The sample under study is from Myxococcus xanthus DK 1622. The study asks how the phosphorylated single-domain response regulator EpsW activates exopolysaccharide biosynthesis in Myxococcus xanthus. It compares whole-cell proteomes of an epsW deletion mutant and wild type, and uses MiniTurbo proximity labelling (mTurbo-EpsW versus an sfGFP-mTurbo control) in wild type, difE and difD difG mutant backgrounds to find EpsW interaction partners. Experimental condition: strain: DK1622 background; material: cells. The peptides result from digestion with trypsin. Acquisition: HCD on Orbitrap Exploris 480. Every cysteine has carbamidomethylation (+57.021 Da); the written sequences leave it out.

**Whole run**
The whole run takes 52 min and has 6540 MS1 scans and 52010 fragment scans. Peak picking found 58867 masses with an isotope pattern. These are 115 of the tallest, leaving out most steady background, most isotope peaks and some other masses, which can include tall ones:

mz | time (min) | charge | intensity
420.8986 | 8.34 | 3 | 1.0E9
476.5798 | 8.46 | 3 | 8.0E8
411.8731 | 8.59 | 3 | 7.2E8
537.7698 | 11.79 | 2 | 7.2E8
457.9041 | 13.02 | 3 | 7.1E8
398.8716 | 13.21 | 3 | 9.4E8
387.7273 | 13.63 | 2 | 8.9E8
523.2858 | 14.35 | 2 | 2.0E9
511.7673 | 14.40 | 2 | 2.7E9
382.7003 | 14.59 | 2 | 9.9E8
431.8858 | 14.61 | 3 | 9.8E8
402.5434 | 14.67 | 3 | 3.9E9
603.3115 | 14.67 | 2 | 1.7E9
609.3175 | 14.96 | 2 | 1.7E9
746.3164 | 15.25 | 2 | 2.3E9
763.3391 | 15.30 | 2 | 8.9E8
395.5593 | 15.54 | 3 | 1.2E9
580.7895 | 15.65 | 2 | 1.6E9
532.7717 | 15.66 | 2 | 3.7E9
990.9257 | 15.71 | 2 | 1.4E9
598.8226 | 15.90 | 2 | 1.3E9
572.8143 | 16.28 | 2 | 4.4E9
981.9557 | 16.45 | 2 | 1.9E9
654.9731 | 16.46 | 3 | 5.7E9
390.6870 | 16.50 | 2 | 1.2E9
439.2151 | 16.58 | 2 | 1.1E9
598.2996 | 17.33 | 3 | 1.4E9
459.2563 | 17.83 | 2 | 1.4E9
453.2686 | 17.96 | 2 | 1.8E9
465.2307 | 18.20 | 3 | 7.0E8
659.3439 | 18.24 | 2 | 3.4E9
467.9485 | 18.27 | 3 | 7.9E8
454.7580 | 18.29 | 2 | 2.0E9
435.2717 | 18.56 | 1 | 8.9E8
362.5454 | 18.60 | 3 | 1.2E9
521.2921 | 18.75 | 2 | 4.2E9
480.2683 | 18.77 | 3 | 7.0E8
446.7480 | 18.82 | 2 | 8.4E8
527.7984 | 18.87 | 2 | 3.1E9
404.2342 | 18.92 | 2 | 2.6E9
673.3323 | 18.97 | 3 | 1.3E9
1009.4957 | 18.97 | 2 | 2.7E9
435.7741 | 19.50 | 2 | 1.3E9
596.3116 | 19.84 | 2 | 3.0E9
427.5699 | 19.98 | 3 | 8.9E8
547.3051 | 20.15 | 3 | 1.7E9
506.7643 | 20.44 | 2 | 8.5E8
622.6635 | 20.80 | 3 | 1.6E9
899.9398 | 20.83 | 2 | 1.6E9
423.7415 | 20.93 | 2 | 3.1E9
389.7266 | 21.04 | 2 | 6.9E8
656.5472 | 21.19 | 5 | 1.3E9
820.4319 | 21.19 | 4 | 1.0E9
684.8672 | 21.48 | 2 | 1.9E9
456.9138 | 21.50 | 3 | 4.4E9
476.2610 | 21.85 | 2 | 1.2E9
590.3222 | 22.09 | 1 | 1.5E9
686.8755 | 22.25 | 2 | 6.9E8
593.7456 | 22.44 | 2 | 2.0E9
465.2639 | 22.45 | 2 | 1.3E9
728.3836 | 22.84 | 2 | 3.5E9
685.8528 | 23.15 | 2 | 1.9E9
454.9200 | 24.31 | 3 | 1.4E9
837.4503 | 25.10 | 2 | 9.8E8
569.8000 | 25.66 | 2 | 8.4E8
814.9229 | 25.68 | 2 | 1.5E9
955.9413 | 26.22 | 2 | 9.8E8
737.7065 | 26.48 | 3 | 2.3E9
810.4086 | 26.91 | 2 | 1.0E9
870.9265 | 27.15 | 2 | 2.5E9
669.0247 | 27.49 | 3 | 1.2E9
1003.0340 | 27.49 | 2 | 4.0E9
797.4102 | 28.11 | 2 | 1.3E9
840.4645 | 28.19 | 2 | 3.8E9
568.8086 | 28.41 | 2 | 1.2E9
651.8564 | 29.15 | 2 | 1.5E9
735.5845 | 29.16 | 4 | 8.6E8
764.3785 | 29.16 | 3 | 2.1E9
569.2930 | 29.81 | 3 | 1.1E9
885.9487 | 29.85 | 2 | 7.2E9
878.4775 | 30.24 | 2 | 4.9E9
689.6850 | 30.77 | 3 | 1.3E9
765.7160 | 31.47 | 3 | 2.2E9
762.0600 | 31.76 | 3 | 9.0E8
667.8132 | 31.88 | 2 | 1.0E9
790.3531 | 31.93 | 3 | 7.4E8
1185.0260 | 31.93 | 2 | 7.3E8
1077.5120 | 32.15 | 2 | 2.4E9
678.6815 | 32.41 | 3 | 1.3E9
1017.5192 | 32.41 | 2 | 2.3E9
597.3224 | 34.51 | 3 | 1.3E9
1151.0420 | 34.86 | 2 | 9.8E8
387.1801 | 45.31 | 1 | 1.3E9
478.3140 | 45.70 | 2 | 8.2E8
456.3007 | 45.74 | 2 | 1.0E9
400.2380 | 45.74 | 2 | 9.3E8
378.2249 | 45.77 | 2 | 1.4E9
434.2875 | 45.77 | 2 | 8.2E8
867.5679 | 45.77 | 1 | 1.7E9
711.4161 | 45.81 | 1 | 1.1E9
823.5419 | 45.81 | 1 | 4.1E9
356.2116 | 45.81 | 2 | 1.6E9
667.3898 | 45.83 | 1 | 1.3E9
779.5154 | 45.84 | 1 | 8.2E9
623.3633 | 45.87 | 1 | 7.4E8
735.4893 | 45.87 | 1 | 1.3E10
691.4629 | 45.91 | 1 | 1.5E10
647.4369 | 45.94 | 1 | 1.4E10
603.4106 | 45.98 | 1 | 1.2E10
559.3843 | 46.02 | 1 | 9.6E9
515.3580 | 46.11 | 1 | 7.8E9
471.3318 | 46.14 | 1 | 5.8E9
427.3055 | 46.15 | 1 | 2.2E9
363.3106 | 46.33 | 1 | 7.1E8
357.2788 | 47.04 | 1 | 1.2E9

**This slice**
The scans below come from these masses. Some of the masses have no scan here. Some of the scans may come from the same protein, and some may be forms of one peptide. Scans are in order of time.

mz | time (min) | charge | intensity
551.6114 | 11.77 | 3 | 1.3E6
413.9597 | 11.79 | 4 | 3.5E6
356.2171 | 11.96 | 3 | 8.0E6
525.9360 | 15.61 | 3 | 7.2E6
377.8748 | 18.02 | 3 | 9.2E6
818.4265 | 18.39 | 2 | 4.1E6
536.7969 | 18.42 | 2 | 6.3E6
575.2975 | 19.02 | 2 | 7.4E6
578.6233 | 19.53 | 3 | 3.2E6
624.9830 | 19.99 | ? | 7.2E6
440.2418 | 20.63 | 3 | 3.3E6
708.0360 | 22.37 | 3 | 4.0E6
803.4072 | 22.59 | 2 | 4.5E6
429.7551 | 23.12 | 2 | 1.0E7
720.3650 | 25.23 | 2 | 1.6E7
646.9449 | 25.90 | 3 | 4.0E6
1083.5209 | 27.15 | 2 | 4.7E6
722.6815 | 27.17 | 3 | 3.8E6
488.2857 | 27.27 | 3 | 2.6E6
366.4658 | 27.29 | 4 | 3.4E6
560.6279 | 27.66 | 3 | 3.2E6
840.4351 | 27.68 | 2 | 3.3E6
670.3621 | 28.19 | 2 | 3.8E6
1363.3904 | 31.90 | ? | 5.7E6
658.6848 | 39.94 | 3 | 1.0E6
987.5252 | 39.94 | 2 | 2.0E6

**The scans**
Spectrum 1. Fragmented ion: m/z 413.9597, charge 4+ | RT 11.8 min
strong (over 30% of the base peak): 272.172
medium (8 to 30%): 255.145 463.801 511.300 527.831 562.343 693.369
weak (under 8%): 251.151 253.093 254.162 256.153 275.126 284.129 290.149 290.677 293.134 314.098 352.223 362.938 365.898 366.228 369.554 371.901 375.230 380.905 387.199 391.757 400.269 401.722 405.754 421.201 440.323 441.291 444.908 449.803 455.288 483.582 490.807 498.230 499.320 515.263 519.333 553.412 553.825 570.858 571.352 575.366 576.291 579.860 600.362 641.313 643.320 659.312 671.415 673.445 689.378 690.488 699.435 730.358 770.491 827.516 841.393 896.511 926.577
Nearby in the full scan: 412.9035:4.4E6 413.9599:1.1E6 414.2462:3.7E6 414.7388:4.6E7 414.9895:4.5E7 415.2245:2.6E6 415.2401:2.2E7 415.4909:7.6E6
Potential peptides: {"GFPAKDPVAEGHHYK": 0.60}
From: FAD-binding FR-type domain-containing protein (MXAN_5336, Q1D1I7), if the peptide is right
Fragment ions:
- 362.938: y13(4+)
- 421.201: y7(2+)
- 483.582: y13(3+)
- 641.313: y5
- 841.393: y7

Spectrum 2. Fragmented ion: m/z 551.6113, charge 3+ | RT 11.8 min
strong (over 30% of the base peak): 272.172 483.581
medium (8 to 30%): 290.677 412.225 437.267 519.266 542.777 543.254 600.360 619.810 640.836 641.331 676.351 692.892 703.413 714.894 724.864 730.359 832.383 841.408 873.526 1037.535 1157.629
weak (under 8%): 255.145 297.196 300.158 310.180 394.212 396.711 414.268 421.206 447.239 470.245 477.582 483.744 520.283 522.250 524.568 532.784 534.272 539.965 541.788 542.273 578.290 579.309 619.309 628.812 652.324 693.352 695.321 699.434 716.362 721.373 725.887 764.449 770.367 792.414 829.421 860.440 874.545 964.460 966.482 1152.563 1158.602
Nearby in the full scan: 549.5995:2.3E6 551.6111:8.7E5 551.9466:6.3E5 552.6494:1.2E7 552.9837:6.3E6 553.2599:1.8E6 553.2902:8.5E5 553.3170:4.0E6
Potential peptides: {"GFPAKDPVAEGHHYK": 0.99}
From: FAD-binding FR-type domain-containing protein (MXAN_5336, Q1D1I7)
Fragment ions:
- 310.180: y2
- 421.206: y7(2+)
- 447.239: y3
- 519.266: y9(2+)
- 640.836: y11(2+)
- 641.331: y5
- 676.351: y12(2+)
- 716.362: y13-NH3(2+)
- 724.864: y13(2+)
- 770.367: y6
- 841.408: y7
- 1037.535: y9
- 1152.563: y10

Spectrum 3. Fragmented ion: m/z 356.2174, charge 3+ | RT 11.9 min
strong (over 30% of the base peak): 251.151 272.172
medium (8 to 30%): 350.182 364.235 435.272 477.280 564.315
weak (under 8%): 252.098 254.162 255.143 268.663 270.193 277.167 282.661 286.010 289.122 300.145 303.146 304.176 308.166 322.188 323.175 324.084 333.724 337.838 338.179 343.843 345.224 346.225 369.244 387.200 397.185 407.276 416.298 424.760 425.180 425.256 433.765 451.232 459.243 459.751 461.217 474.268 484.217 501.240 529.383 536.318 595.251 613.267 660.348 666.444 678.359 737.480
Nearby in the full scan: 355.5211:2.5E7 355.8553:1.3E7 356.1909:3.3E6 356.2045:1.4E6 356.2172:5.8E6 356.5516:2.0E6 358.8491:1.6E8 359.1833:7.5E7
Potential peptides: {"ISEAHLLKR": 0.99}
From: FAD-binding FR-type domain-containing protein (MXAN_5336, Q1D1I7)
Fragment ions:
- 333.724: y5(2+)
- 369.244: y6(2+)
- 416.298: y3
- 424.760: y7-H2O(2+)
- 425.256: y7-NH3(2+)
- 433.765: y7(2+)
- 477.280: y8(2+)
- 529.383: y4
- 666.444: y5
- 737.480: y6
Looks chimeric with: LHLAENDPR [z=3] - b2 251.151, y2 272.172, b3 364.235, y3 387.200, b4 435.272, y4 501.240, b5 564.315, b6 678.359

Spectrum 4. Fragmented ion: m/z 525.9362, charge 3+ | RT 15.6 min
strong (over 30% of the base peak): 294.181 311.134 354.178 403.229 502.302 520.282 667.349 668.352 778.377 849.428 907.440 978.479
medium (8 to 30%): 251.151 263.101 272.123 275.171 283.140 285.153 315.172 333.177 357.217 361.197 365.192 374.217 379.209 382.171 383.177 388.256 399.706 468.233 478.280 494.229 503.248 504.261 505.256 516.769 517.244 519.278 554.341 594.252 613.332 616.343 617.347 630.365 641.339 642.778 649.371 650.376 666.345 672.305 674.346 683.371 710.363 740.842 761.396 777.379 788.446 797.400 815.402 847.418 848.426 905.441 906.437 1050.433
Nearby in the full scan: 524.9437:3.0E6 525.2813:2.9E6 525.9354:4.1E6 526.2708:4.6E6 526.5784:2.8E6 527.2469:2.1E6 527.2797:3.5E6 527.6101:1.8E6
Potential peptides: {"VHQIYSSMQVGQAK": 0.99}
From: PilT (pilT, Q6LE25)
Fragment ions:
- 365.192: b3
- 403.229: y4
- 468.233: y9(2+)
- 478.280: b4
- 502.302: y5
- 613.332: y6-NH3
- 641.339: b5
- 710.363: b6-H2O
- 761.396: y7
- 797.400: b7-H2O
- 815.402: b7
- 848.426: y8

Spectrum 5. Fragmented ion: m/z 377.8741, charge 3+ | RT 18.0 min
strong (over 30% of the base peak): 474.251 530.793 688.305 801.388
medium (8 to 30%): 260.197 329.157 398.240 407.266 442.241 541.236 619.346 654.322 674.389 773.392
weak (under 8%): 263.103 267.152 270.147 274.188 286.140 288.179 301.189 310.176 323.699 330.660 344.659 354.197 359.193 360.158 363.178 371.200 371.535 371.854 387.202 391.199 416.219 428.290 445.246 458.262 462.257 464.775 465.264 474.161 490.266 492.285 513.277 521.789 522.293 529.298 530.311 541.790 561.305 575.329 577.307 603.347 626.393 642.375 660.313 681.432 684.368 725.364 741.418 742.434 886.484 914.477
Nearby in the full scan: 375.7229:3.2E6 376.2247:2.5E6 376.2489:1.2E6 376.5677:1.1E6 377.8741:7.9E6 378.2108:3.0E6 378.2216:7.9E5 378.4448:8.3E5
Potential peptides: {"ALGRDPDFIK": 0.90}
From: FAD-binding FR-type domain-containing protein (MXAN_5336, Q1D1I7)
Fragment ions:
- 260.197: y2
- 310.176: y5(2+)
- 329.157: GRD internal
- 354.197: y9(3+)
- 360.158: PDF internal
- 363.178: b7(2+)
- 407.266: y3
- 442.241: LGRD internal
- 474.251: y8(2+)
- 513.277: b5
- 521.789: y9-H2O(2+)
- 522.293: y4
- 530.793: y9(2+)
- 619.346: y5
- 725.364: b7

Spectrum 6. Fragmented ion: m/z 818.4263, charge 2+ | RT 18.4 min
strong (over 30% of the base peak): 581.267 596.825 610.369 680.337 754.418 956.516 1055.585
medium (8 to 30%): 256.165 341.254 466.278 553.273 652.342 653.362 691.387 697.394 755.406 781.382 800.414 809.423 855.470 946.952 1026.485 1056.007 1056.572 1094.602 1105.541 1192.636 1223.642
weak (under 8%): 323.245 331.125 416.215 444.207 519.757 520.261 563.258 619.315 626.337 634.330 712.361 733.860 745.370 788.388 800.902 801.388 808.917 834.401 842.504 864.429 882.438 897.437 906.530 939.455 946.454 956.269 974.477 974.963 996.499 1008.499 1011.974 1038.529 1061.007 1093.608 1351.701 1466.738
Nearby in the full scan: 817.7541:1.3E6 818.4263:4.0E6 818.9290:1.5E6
Potential peptides: {"GASDLHVTTGSPPQLR": 0.99}
From: PilT (pilT, Q6LE25)
Fragment ions:
- 331.125: b4
- 416.215: a5
- 444.207: b5
- 553.273: b12-H2O(2+)
- 563.258: b6-H2O
- 581.267: b6
- 596.825: y11(2+)
- 610.369: y5
- 652.342: a7
- 653.362: y12(2+)
- 680.337: b7
- 697.394: y6
- 754.418: y7
- 781.382: b8
- 809.423: precursor-H2O(2+)
- 855.470: y8
- 864.429: b9-H2O
- 882.438: b9
- 939.455: b10
- 956.516: y9
- 1026.485: b11
- 1055.585: y10
- 1105.541: b12-H2O
- 1192.636: y11

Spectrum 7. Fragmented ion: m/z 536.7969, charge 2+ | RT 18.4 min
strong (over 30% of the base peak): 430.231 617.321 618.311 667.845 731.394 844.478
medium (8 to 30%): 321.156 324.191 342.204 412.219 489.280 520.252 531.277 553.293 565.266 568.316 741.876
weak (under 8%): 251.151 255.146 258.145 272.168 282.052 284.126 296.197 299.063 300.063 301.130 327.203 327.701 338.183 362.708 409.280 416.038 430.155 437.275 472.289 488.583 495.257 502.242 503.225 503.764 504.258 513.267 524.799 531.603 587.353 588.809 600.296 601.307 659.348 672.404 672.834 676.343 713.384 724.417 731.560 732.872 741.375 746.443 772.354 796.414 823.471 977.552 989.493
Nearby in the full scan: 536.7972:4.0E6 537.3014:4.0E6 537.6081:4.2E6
Potential peptides: {"EVLLSTPEGK": 0.99}
From: FAD-binding FR-type domain-containing protein (MXAN_5336, Q1D1I7)
Fragment ions:
- 284.126: PEG internal
- 324.191: b3-H2O
- 342.204: b3
- 412.219: y4-H2O
- 430.231: y4
- 437.275: b4-H2O
- 513.267: y5-H2O
- 531.277: y5
- 600.296: y6-H2O
- 618.311: y6
- 713.384: y7-H2O
- 731.394: y7
- 844.478: y8

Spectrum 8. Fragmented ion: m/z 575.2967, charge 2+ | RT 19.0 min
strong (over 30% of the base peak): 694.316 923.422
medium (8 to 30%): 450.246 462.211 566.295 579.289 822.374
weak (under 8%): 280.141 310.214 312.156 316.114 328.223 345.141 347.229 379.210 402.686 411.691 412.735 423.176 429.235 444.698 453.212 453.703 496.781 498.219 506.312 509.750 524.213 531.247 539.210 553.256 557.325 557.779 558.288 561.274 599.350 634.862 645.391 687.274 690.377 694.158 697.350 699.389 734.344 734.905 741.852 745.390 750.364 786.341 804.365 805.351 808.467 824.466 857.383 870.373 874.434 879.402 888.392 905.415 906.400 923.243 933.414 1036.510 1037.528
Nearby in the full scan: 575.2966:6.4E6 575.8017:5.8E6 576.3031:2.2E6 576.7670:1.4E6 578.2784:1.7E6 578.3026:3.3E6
Potential peptides: {"LITQDEAFGR": 0.99}
From: PilT (pilT, Q6LE25)
Fragment ions:
- 310.214: b3-H2O
- 316.114: DEA internal
- 328.223: b3
- 345.141: TQD internal
- 379.210: y3
- 402.686: y7-H2O(2+)
- 411.691: y7(2+)
- 450.246: y4
- 453.212: y8-H2O(2+)
- 453.703: y8-NH3(2+)
- 462.211: y8(2+)
- 509.750: y9-H2O(2+)
- 561.274: y5-H2O
- 566.295: precursor-H2O(2+)
- 579.289: y5
- 694.316: y6
- 804.365: y7-H2O
- 805.351: y7-NH3
- 822.374: y7
- 905.415: y8-H2O
- 906.400: y8-NH3
- 923.422: y8
- 1036.510: y9

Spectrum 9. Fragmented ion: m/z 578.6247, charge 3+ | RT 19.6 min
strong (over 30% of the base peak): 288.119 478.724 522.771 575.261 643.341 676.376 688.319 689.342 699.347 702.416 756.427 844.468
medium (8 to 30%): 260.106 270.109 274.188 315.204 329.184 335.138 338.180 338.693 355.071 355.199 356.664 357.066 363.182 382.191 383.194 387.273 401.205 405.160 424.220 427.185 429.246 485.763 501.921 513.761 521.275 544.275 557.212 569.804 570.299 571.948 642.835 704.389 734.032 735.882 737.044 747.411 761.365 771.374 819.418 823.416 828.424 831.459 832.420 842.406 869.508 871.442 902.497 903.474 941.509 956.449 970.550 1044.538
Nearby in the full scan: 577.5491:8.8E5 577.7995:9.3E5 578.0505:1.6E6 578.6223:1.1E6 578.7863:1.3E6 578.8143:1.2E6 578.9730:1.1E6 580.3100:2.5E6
Potential peptides: {"QSGGTSVSGAAESDLLVR": 0.65}
From: a variant or close relative of FAD-binding FR-type domain-containing protein (MXAN_5336, Q1D1I7), if the peptide is right
Fragment ions:
- 274.188: y2
- 387.273: y3
- 643.341: y13-H2O(2+)
- 702.416: y6
- 831.459: y7
- 902.497: y8
Looks chimeric with: GETLLVDNPAK [z=2] - b3 288.119, y3 315.204, b4 401.205, y4 429.246, y5 544.275, y7 756.427, y8 869.508

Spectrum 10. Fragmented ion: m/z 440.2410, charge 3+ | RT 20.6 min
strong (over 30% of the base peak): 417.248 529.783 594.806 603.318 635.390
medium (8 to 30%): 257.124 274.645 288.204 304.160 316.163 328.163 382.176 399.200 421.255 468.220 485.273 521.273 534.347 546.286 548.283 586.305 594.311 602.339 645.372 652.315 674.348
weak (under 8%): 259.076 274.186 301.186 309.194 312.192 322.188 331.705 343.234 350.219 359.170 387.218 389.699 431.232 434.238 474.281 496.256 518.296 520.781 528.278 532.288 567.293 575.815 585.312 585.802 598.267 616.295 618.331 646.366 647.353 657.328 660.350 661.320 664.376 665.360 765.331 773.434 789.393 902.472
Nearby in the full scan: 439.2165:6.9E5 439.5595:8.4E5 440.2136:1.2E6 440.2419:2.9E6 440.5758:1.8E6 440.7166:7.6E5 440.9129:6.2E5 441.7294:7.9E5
Potential peptides: {"LFRVEQELER": 0.99}
From: FAD-binding FR-type domain-containing protein (MXAN_5336, Q1D1I7)
Fragment ions:
- 304.160: y2
- 387.218: b6(2+)
- 417.248: y3
- 434.238: precursor-H2O(3+)
- 520.781: y8-H2O(2+)
- 521.273: y8-NH3(2+)
- 528.278: y4-H2O
- 529.783: y8(2+)
- 532.288: FRVE internal
- 546.286: y4
- 594.311: y9-H2O(2+)
- 594.806: y9-NH3(2+)
- 603.318: y9(2+)
- 645.372: b5
- 657.328: y5-NH3
- 674.348: y5
- 773.434: b6
- 902.472: b7

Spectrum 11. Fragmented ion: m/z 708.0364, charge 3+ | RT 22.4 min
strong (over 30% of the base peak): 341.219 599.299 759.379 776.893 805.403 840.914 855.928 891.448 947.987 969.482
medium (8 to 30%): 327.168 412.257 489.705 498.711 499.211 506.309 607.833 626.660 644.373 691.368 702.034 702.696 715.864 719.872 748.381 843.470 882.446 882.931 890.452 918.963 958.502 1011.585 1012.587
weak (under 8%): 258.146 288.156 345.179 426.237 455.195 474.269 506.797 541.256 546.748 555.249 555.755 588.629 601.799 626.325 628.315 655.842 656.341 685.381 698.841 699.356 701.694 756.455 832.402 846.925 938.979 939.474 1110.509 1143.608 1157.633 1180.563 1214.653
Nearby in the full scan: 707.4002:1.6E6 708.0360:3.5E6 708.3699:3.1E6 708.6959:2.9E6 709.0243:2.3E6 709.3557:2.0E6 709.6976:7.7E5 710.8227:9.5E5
Potential peptides: {"NILATGGGGALPGMQRPGGGAGGR": 0.90}
From: PilT (pilT, Q6LE25)
Fragment ions:
- 341.219: b3
- 412.257: b4
- 599.299: y13(2+)
- 628.315: y8
- 655.842: y14(2+)
- 656.341: y14(2+)+i
- 702.034: precursor-H2O(3+)
- 719.872: y16(2+)
- 748.381: y17(2+)
- 776.893: y18(2+)
- 805.403: y19(2+)
- 846.925: y20-H2O(2+)
- 855.928: y20(2+)
- 882.446: y21-H2O(2+)
- 882.931: y21-NH3(2+)
- 891.448: y21(2+)
- 938.979: y22-H2O(2+)
- 939.474: y22-NH3(2+)
- 947.987: y22(2+)
- 1180.563: y13-NH3

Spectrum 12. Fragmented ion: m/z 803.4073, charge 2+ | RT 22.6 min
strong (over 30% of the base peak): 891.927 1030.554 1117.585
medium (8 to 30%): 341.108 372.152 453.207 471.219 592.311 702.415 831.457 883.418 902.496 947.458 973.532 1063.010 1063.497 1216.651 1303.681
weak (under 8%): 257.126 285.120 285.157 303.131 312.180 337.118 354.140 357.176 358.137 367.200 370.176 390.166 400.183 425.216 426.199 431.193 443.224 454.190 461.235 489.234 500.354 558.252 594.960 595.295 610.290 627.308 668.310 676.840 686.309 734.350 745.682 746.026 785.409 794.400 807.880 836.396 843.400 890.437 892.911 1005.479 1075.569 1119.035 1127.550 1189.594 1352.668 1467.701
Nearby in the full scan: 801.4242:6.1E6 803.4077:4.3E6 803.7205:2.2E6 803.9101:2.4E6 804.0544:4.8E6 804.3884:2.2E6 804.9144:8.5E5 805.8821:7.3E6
Potential peptides: {"SGGTSVSGAAESDLLVR": 0.99}
From: FAD-binding FR-type domain-containing protein (MXAN_5336, Q1D1I7)
Fragment ions:
- 285.120: b4-H2O
- 303.131: b4
- 372.152: b5-H2O
- 390.166: b5
- 461.235: a6
- 471.219: b6-H2O
- 489.234: b6
- 500.354: y4
- 558.252: b7-H2O
- 686.309: b9-H2O
- 702.415: y6
- 794.400: precursor-H2O(2+)
- 831.457: y7
- 902.496: y8
- 973.532: y9
- 1030.554: y10
- 1117.585: y11
- 1216.651: y12
- 1303.681: y13

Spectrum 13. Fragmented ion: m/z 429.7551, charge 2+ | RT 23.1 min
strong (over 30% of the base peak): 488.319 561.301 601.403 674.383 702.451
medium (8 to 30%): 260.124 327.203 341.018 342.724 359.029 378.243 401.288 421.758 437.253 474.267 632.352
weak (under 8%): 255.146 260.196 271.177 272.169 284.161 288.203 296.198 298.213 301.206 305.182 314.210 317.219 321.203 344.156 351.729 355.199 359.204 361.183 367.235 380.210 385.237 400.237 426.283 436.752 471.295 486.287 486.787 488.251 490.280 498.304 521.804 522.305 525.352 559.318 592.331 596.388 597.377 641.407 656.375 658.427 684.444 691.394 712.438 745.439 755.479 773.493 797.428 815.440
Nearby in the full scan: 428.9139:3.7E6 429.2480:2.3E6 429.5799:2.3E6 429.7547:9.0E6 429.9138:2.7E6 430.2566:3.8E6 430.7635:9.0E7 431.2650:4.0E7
Potential peptides: {"ALLSLADR": 0.99}
From: FAD-binding FR-type domain-containing protein (MXAN_5336, Q1D1I7)
Fragment ions:
- 298.213: b3
- 344.156: y3-NH3
- 361.183: y3
- 367.235: b4-H2O
- 474.267: y4
- 561.301: y5
- 656.375: y6-H2O
- 674.383: y6

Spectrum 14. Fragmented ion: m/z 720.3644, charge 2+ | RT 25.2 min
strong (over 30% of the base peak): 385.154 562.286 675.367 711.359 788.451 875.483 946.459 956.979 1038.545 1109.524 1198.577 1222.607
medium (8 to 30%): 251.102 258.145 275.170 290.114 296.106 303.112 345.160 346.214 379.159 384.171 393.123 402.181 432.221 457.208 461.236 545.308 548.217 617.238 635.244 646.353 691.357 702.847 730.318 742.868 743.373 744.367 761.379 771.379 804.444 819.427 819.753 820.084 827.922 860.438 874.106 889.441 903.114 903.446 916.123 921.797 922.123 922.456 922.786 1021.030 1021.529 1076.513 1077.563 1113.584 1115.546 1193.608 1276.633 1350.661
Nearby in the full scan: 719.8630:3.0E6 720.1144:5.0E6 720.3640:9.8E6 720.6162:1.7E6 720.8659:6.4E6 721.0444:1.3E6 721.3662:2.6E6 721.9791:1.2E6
Potential peptides: {"QLCYSILTDAQK": 0.99}
From: PilT (pilT, Q6LE25)
Fragment ions:
- 251.102: YS internal
- 258.145: y2-NH3
- 275.170: y2
- 384.171: b3-H2O
- 385.154: b3-NH3
- 402.181: b3
- 461.236: y4
- 548.217: b4-NH3
- 562.286: y5
- 635.244: b5-NH3
- 675.367: y6
- 711.359: precursor-H2O(2+)
- 788.451: y7
- 860.438: b7-H2O
- 875.483: y8
- 1021.529: y9-NH3
- 1038.545: y9
- 1076.513: b9-H2O
- 1198.577: y10
Looks chimeric with: LGSYACALKPGSLAHQLYGQDTIQER [z=4] - y3 432.221, y4 545.308, y5 646.353, y6 761.379, y7 889.441, y8 946.459, y9 1109.524, y10 1222.607, y11 1350.661

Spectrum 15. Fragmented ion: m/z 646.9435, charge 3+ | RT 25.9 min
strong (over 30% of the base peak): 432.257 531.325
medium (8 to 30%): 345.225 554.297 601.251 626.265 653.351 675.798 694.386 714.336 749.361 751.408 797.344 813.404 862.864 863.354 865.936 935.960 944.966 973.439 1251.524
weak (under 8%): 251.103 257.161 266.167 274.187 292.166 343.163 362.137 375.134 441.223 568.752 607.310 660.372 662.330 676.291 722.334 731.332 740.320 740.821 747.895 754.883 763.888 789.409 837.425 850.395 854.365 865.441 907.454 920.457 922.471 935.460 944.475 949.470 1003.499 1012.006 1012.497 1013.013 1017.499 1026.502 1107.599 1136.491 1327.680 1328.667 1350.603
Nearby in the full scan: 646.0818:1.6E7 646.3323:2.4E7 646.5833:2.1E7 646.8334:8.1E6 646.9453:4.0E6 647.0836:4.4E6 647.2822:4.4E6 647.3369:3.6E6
Potential peptides: {"DVMNEVDYCVLCHER": 0.99}
From: FAD-binding FR-type domain-containing protein (MXAN_5336, Q1D1I7)
Fragment ions:
- 343.163: NEV internal
- 375.134: MNE internal
- 441.223: y3
- 568.752: y8(2+)
- 601.251: y4
- 626.265: y9(2+)
- 675.798: y10(2+)
- 714.336: y5
- 740.320: y11(2+)
- 740.821: y11(2+)+i
- 797.344: y12(2+)
- 813.404: y6
- 862.864: y13(2+)
- 973.439: y7
- 1136.491: y8
- 1251.524: y9
- 1350.603: y10
Looks chimeric with: DTYKVDQVIQHPTFGTGYVSAVR [z=4] - y2 274.187, y3 345.225, y4 432.257, y5 531.325, b5 607.310, y6 694.386, b6 722.334, y7 751.408, b7 850.395

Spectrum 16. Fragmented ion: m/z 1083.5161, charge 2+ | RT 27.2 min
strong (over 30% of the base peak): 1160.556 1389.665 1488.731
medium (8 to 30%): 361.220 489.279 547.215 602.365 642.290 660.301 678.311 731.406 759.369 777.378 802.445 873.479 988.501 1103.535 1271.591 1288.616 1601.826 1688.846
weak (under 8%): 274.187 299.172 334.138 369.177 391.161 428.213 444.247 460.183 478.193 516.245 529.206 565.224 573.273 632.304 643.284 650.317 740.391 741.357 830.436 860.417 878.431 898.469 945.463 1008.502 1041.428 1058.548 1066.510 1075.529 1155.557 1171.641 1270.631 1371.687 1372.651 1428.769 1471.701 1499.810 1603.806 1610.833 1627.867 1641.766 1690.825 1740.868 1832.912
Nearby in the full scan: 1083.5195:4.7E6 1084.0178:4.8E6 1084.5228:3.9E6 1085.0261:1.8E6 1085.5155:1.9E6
Potential peptides: {"DAFGSSLVTQGDDAAEIQSVR": 0.50, "DAFGSSLVTQGDDAAELQSVR": 0.50}
From: FAD-binding FR-type domain-containing protein (MXAN_5336, Q1D1I7)
Fragment ions (top candidate):
- 274.187: y2
- 334.138: b3
- 361.220: y3
- 391.161: b4
- 460.183: b5-H2O
- 478.193: b5
- 489.279: y4
- 547.215: b6-H2O
- 565.224: b6
- 602.365: y5
- 650.317: a7
- 660.301: b7-H2O
- 678.311: b7
- 731.406: y6
- 759.369: b8-H2O
- 777.378: b8
- 802.445: y7
- 860.417: b9-H2O
- 873.479: y8
- 878.431: b9
- 988.501: y9
- 1103.535: y10
- 1160.556: y11
- 1271.591: y12-NH3
- 1288.616: y12
- 1389.665: y13
- 1471.701: y14-NH3
- 1488.731: y14
- 1601.826: y15
- 1688.846: y16
- 1832.912: y18

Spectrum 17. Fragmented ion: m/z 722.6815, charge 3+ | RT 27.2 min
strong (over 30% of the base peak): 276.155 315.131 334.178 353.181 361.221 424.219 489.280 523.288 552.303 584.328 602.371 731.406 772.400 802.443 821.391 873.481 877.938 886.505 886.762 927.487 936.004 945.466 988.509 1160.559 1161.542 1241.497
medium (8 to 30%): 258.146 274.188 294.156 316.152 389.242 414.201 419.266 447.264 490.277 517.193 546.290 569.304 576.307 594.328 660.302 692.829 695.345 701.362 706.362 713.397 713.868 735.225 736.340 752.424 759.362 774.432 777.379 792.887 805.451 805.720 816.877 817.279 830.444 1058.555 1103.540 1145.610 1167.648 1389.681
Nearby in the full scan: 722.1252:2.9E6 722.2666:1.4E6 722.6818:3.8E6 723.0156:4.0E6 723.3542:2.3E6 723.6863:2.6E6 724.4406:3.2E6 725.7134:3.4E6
Potential peptides: {"DAFGSSLVTQGDDAAEIQSVR": 0.50, "DAFGSSLVTQGDDAAELQSVR": 0.50}
From: FAD-binding FR-type domain-containing protein (MXAN_5336, Q1D1I7)
Fragment ions (top candidate):
- 274.188: y2
- 361.221: y3
- 489.280: y4
- 602.371: y5
- 660.302: b7-H2O
- 713.397: y6-H2O
- 731.406: y6
- 759.362: b8-H2O
- 777.379: b8
- 802.443: y7
- 873.481: y8
- 988.509: y9
- 1103.540: y10
- 1160.559: y11

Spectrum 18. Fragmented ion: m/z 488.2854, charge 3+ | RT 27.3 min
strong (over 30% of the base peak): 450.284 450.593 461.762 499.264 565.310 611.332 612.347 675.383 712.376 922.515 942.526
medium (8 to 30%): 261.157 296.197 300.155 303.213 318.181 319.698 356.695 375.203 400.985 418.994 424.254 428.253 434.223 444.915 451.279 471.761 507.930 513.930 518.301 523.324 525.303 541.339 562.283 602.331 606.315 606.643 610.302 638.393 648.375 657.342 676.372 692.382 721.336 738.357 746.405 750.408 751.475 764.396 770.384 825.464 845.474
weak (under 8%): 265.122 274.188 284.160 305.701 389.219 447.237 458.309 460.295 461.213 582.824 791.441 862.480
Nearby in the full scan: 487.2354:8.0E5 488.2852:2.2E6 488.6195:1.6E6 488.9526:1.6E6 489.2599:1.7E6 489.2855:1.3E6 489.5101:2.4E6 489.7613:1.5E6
Potential peptides: {"LKGELPLFDFKR": 0.99}
From: FAD-binding FR-type domain-containing protein (MXAN_5336, Q1D1I7)
Fragment ions:
- 300.155: GEL internal
- 303.213: y2
- 319.698: b6(2+)
- 356.695: y5(2+)
- 428.253: b4
- 450.284: y3
- 450.593: y11(3+)
- 461.762: y7(2+)
- 518.301: y8(2+)
- 523.324: b5-H2O
- 541.339: b5
- 565.310: y4
- 582.824: y9(2+)
- 602.331: y10-H2O(2+)
- 611.332: y10(2+)
- 638.393: b6
- 675.383: y11(2+)
- 712.376: y5
- 751.475: b7
- 825.464: y6
- 922.515: y7

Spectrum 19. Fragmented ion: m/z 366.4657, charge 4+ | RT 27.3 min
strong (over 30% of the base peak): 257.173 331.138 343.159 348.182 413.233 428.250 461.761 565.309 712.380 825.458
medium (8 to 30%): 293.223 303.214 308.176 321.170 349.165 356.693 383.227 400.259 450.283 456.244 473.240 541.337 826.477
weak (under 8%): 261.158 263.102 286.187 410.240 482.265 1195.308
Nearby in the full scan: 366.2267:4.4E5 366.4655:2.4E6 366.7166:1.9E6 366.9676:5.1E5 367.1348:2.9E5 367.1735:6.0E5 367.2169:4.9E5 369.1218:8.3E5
The same neutral mass as scan 18, in a different charge state and at about the same time. Shared peaks include that scan's b5, y2, y3, y4, y5, y5(2+), y6 and y7(2+).
Potential peptides: {"LKGELPLFDFKR": 0.99}
From: FAD-binding FR-type domain-containing protein (MXAN_5336, Q1D1I7)
Fragment ions:
- 261.158: LF internal
- 263.102: FD internal
- 286.187: y2-NH3
- 303.214: y2
- 308.176: y7(3+)
- 348.182: y5-NH3(2+)
- 356.693: y5(2+)
- 400.259: a4
- 410.240: b4-H2O
- 413.233: y6(2+)
- 428.250: b4
- 450.283: y3
- 461.761: y7(2+)
- 473.240: PLFD internal
- 541.337: b5
- 565.309: y4
- 712.380: y5
- 825.458: y6

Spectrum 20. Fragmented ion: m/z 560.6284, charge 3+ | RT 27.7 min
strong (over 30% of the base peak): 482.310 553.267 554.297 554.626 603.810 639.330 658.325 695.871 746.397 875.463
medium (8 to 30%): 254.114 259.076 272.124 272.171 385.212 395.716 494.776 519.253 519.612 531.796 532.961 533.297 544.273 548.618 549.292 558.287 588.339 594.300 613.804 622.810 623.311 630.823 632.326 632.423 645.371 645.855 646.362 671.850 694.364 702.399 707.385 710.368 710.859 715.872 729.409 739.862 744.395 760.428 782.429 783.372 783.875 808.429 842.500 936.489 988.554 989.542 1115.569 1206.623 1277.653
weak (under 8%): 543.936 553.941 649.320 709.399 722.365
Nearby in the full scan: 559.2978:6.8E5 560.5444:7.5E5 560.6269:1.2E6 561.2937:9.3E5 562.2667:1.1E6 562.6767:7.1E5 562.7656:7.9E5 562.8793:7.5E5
Potential peptides: {"STTLASMIDKINTER": 0.99}
From: PilT (pilT, Q6LE25)
Fragment ions:
- 272.124: b3-H2O
- 385.212: b4-H2O
- 494.776: y8(2+)
- 519.253: y4
- 554.626: precursor-H2O(3+)
- 603.810: y10(2+)
- 630.823: y11-NH3(2+)
- 639.330: y11(2+)
- 695.871: y12(2+)
- 746.397: y13(2+)
- 760.428: y6
- 875.463: y7
- 988.554: y8
- 1206.623: y10
- 1277.653: y11

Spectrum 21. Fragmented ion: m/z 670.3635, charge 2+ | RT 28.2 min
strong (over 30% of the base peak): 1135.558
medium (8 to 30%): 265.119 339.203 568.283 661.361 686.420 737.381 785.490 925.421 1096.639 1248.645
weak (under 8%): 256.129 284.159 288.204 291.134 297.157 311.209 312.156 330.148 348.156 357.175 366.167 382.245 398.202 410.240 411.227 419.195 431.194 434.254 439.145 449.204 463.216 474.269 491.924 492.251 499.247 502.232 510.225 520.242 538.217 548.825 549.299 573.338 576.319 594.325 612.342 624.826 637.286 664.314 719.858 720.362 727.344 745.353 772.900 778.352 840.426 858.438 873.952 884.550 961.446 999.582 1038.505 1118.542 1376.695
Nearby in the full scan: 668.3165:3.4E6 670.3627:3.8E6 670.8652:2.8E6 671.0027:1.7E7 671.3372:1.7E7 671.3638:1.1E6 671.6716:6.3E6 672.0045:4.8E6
Potential peptides: {"QDPDVVLVGELR": 0.99}
From: PilT (pilT, Q6LE25)
Fragment ions:
- 288.204: y2
- 439.145: b4-NH3
- 474.269: y4
- 538.217: b5-NH3
- 548.825: y10(2+)
- 573.338: y5
- 637.286: b6-NH3
- 661.361: precursor-H2O(2+)
- 686.420: y6
- 785.490: y7
- 884.550: y8
- 999.582: y9
- 1096.639: y10
Looks chimeric with: TYTTAPQIPIFNDDMKR [z=3] - b2 265.119, b3 366.167, y3 434.254, y5 664.314, y6 778.352, y7 925.421, y8 1038.505, y9 1135.558, y10 1248.645, y11 1376.695

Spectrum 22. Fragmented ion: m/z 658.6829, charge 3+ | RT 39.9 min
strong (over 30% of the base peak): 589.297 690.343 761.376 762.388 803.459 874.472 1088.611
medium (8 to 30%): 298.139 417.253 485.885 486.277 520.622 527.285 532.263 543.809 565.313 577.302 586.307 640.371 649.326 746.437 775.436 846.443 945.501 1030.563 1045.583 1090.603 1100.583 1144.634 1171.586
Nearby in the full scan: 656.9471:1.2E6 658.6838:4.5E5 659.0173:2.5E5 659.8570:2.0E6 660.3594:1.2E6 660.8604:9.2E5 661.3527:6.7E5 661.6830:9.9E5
Potential peptides: {"LMLQLGFPEALATGDLER": 0.99}
From: FAD-binding FR-type domain-containing protein (MXAN_5336, Q1D1I7)
Fragment ions:
- 298.139: PEA internal
- 417.253: y3
- 486.277: b4
- 532.263: y4
- 577.302: y11-H2O(2+)
- 586.307: y11(2+)
- 589.297: y5
- 690.343: y6
- 761.376: y7
- 803.459: b7
- 874.472: y8
- 945.501: y9
- 1100.583: b10
- 1171.586: y11

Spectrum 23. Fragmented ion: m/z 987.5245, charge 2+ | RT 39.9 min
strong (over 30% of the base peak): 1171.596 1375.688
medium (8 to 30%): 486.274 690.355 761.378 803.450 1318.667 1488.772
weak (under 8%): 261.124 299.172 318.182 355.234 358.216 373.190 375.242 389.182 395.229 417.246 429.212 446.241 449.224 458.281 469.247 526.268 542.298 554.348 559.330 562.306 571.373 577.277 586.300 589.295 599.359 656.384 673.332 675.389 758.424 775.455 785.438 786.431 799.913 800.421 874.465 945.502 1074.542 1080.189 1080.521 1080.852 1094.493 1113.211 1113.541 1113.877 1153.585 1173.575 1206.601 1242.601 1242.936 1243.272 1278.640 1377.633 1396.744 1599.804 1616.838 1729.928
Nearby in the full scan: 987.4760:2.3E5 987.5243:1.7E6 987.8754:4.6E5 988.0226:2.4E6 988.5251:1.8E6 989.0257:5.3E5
The same neutral mass as scan 22, in a different charge state and at about the same time. Recurring here: scan 22's b7, y3, y5, y7, y8, y9, y11 and y11(2+).
Potential peptides: {"LMLQLGFPEALATGDLER": 0.99}
From: FAD-binding FR-type domain-containing protein (MXAN_5336, Q1D1I7)
Fragment ions:
- 299.172: QLG internal
- 318.182: LGF internal
- 355.234: LQL internal
- 358.216: b3
- 373.190: MLQ internal
- 417.246: y3
- 446.241: QLGF internal
- 458.281: a4
- 469.247: b4-NH3
- 486.274: b4
- 586.300: y11(2+)
- 589.295: y5
- 599.359: b5
- 656.384: b6
- 761.378: y7
- 775.455: a7
- 785.438: b7-H2O
- 799.913: y15-H2O(2+)
- 800.421: y15-H2O(2+)+i
- 803.450: b7
- 874.465: y8
- 945.502: y9
- 1074.542: y10
- 1153.585: y11-H2O
- 1171.596: y11
- 1318.667: y12
- 1375.688: y13
- 1488.772: y14
- 1599.804: y15-NH3
- 1616.838: y15
- 1729.928: y16

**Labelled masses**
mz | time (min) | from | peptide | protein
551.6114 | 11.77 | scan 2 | GFPAKDPVAEGHHYK | FAD-binding FR-type domain-containing protein (Q1D1I7)
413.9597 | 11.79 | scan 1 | GFPAKDPVAEGHHYK (uncertain) | FAD-binding FR-type domain-containing protein (Q1D1I7), if the peptide is right
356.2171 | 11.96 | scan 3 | ISEAHLLKR | FAD-binding FR-type domain-containing protein (Q1D1I7)
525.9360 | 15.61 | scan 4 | VHQIYSSMQVGQAK | pilT
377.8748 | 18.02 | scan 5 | ALGRDPDFIK | FAD-binding FR-type domain-containing protein (Q1D1I7)
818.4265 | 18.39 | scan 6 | GASDLHVTTGSPPQLR | pilT
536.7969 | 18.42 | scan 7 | EVLLSTPEGK | FAD-binding FR-type domain-containing protein (Q1D1I7)
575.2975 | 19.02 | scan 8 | LITQDEAFGR | pilT
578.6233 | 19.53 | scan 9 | QSGGTSVSGAAESDLLVR (uncertain) | a variant or close relative of FAD-binding FR-type domain-containing protein (Q1D1I7), if the peptide is right
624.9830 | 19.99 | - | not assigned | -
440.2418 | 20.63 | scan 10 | LFRVEQELER | FAD-binding FR-type domain-containing protein (Q1D1I7)
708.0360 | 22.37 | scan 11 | NILATGGGGALPGMQRPGGGAGGR | pilT
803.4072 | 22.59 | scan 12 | SGGTSVSGAAESDLLVR | FAD-binding FR-type domain-containing protein (Q1D1I7)
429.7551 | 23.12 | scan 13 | ALLSLADR | FAD-binding FR-type domain-containing protein (Q1D1I7)
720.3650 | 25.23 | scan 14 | QLCYSILTDAQK | pilT
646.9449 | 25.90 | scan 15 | DVMNEVDYCVLCHER | FAD-binding FR-type domain-containing protein (Q1D1I7)
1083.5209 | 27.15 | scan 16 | DAFGSSLVTQGDDAAEIQSVR (I or L uncertain) | FAD-binding FR-type domain-containing protein (Q1D1I7)
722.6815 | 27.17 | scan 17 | DAFGSSLVTQGDDAAEIQSVR (I or L uncertain) | FAD-binding FR-type domain-containing protein (Q1D1I7)
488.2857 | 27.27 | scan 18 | LKGELPLFDFKR | FAD-binding FR-type domain-containing protein (Q1D1I7)
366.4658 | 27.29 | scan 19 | LKGELPLFDFKR | FAD-binding FR-type domain-containing protein (Q1D1I7)
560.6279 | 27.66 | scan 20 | STTLASMIDKINTER | pilT
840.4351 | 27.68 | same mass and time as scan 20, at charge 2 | STTLASMIDKINTER | pilT
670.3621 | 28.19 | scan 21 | QDPDVVLVGELR | pilT
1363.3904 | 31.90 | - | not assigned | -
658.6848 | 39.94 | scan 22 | LMLQLGFPEALATGDLER | FAD-binding FR-type domain-containing protein (Q1D1I7)
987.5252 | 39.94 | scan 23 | LMLQLGFPEALATGDLER | FAD-binding FR-type domain-containing protein (Q1D1I7)

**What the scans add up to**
- Scans 2, 3, 5, 7, 10, 12, 13, 15, 16, 17, 18, 19, 22 and 23: 11 peptides of FAD-binding FR-type domain-containing protein (MXAN_5336, Q1D1I7). These scans cover residues 61-77, 89-98, 103-114, 144-161, 201-239, 309-323, 331-345, 362-370 and 706-715 of its 1259 residues. Scans 1 and 9 may belong here too.
- Scans 4, 6, 8, 11, 14, 20 and 21: 7 peptides of PilT (pilT, Q6LE25). These scans cover residues 15-30, 50-61, 138-152, 196-207, 300-313, 331-340 and 349-372 of its 372 residues.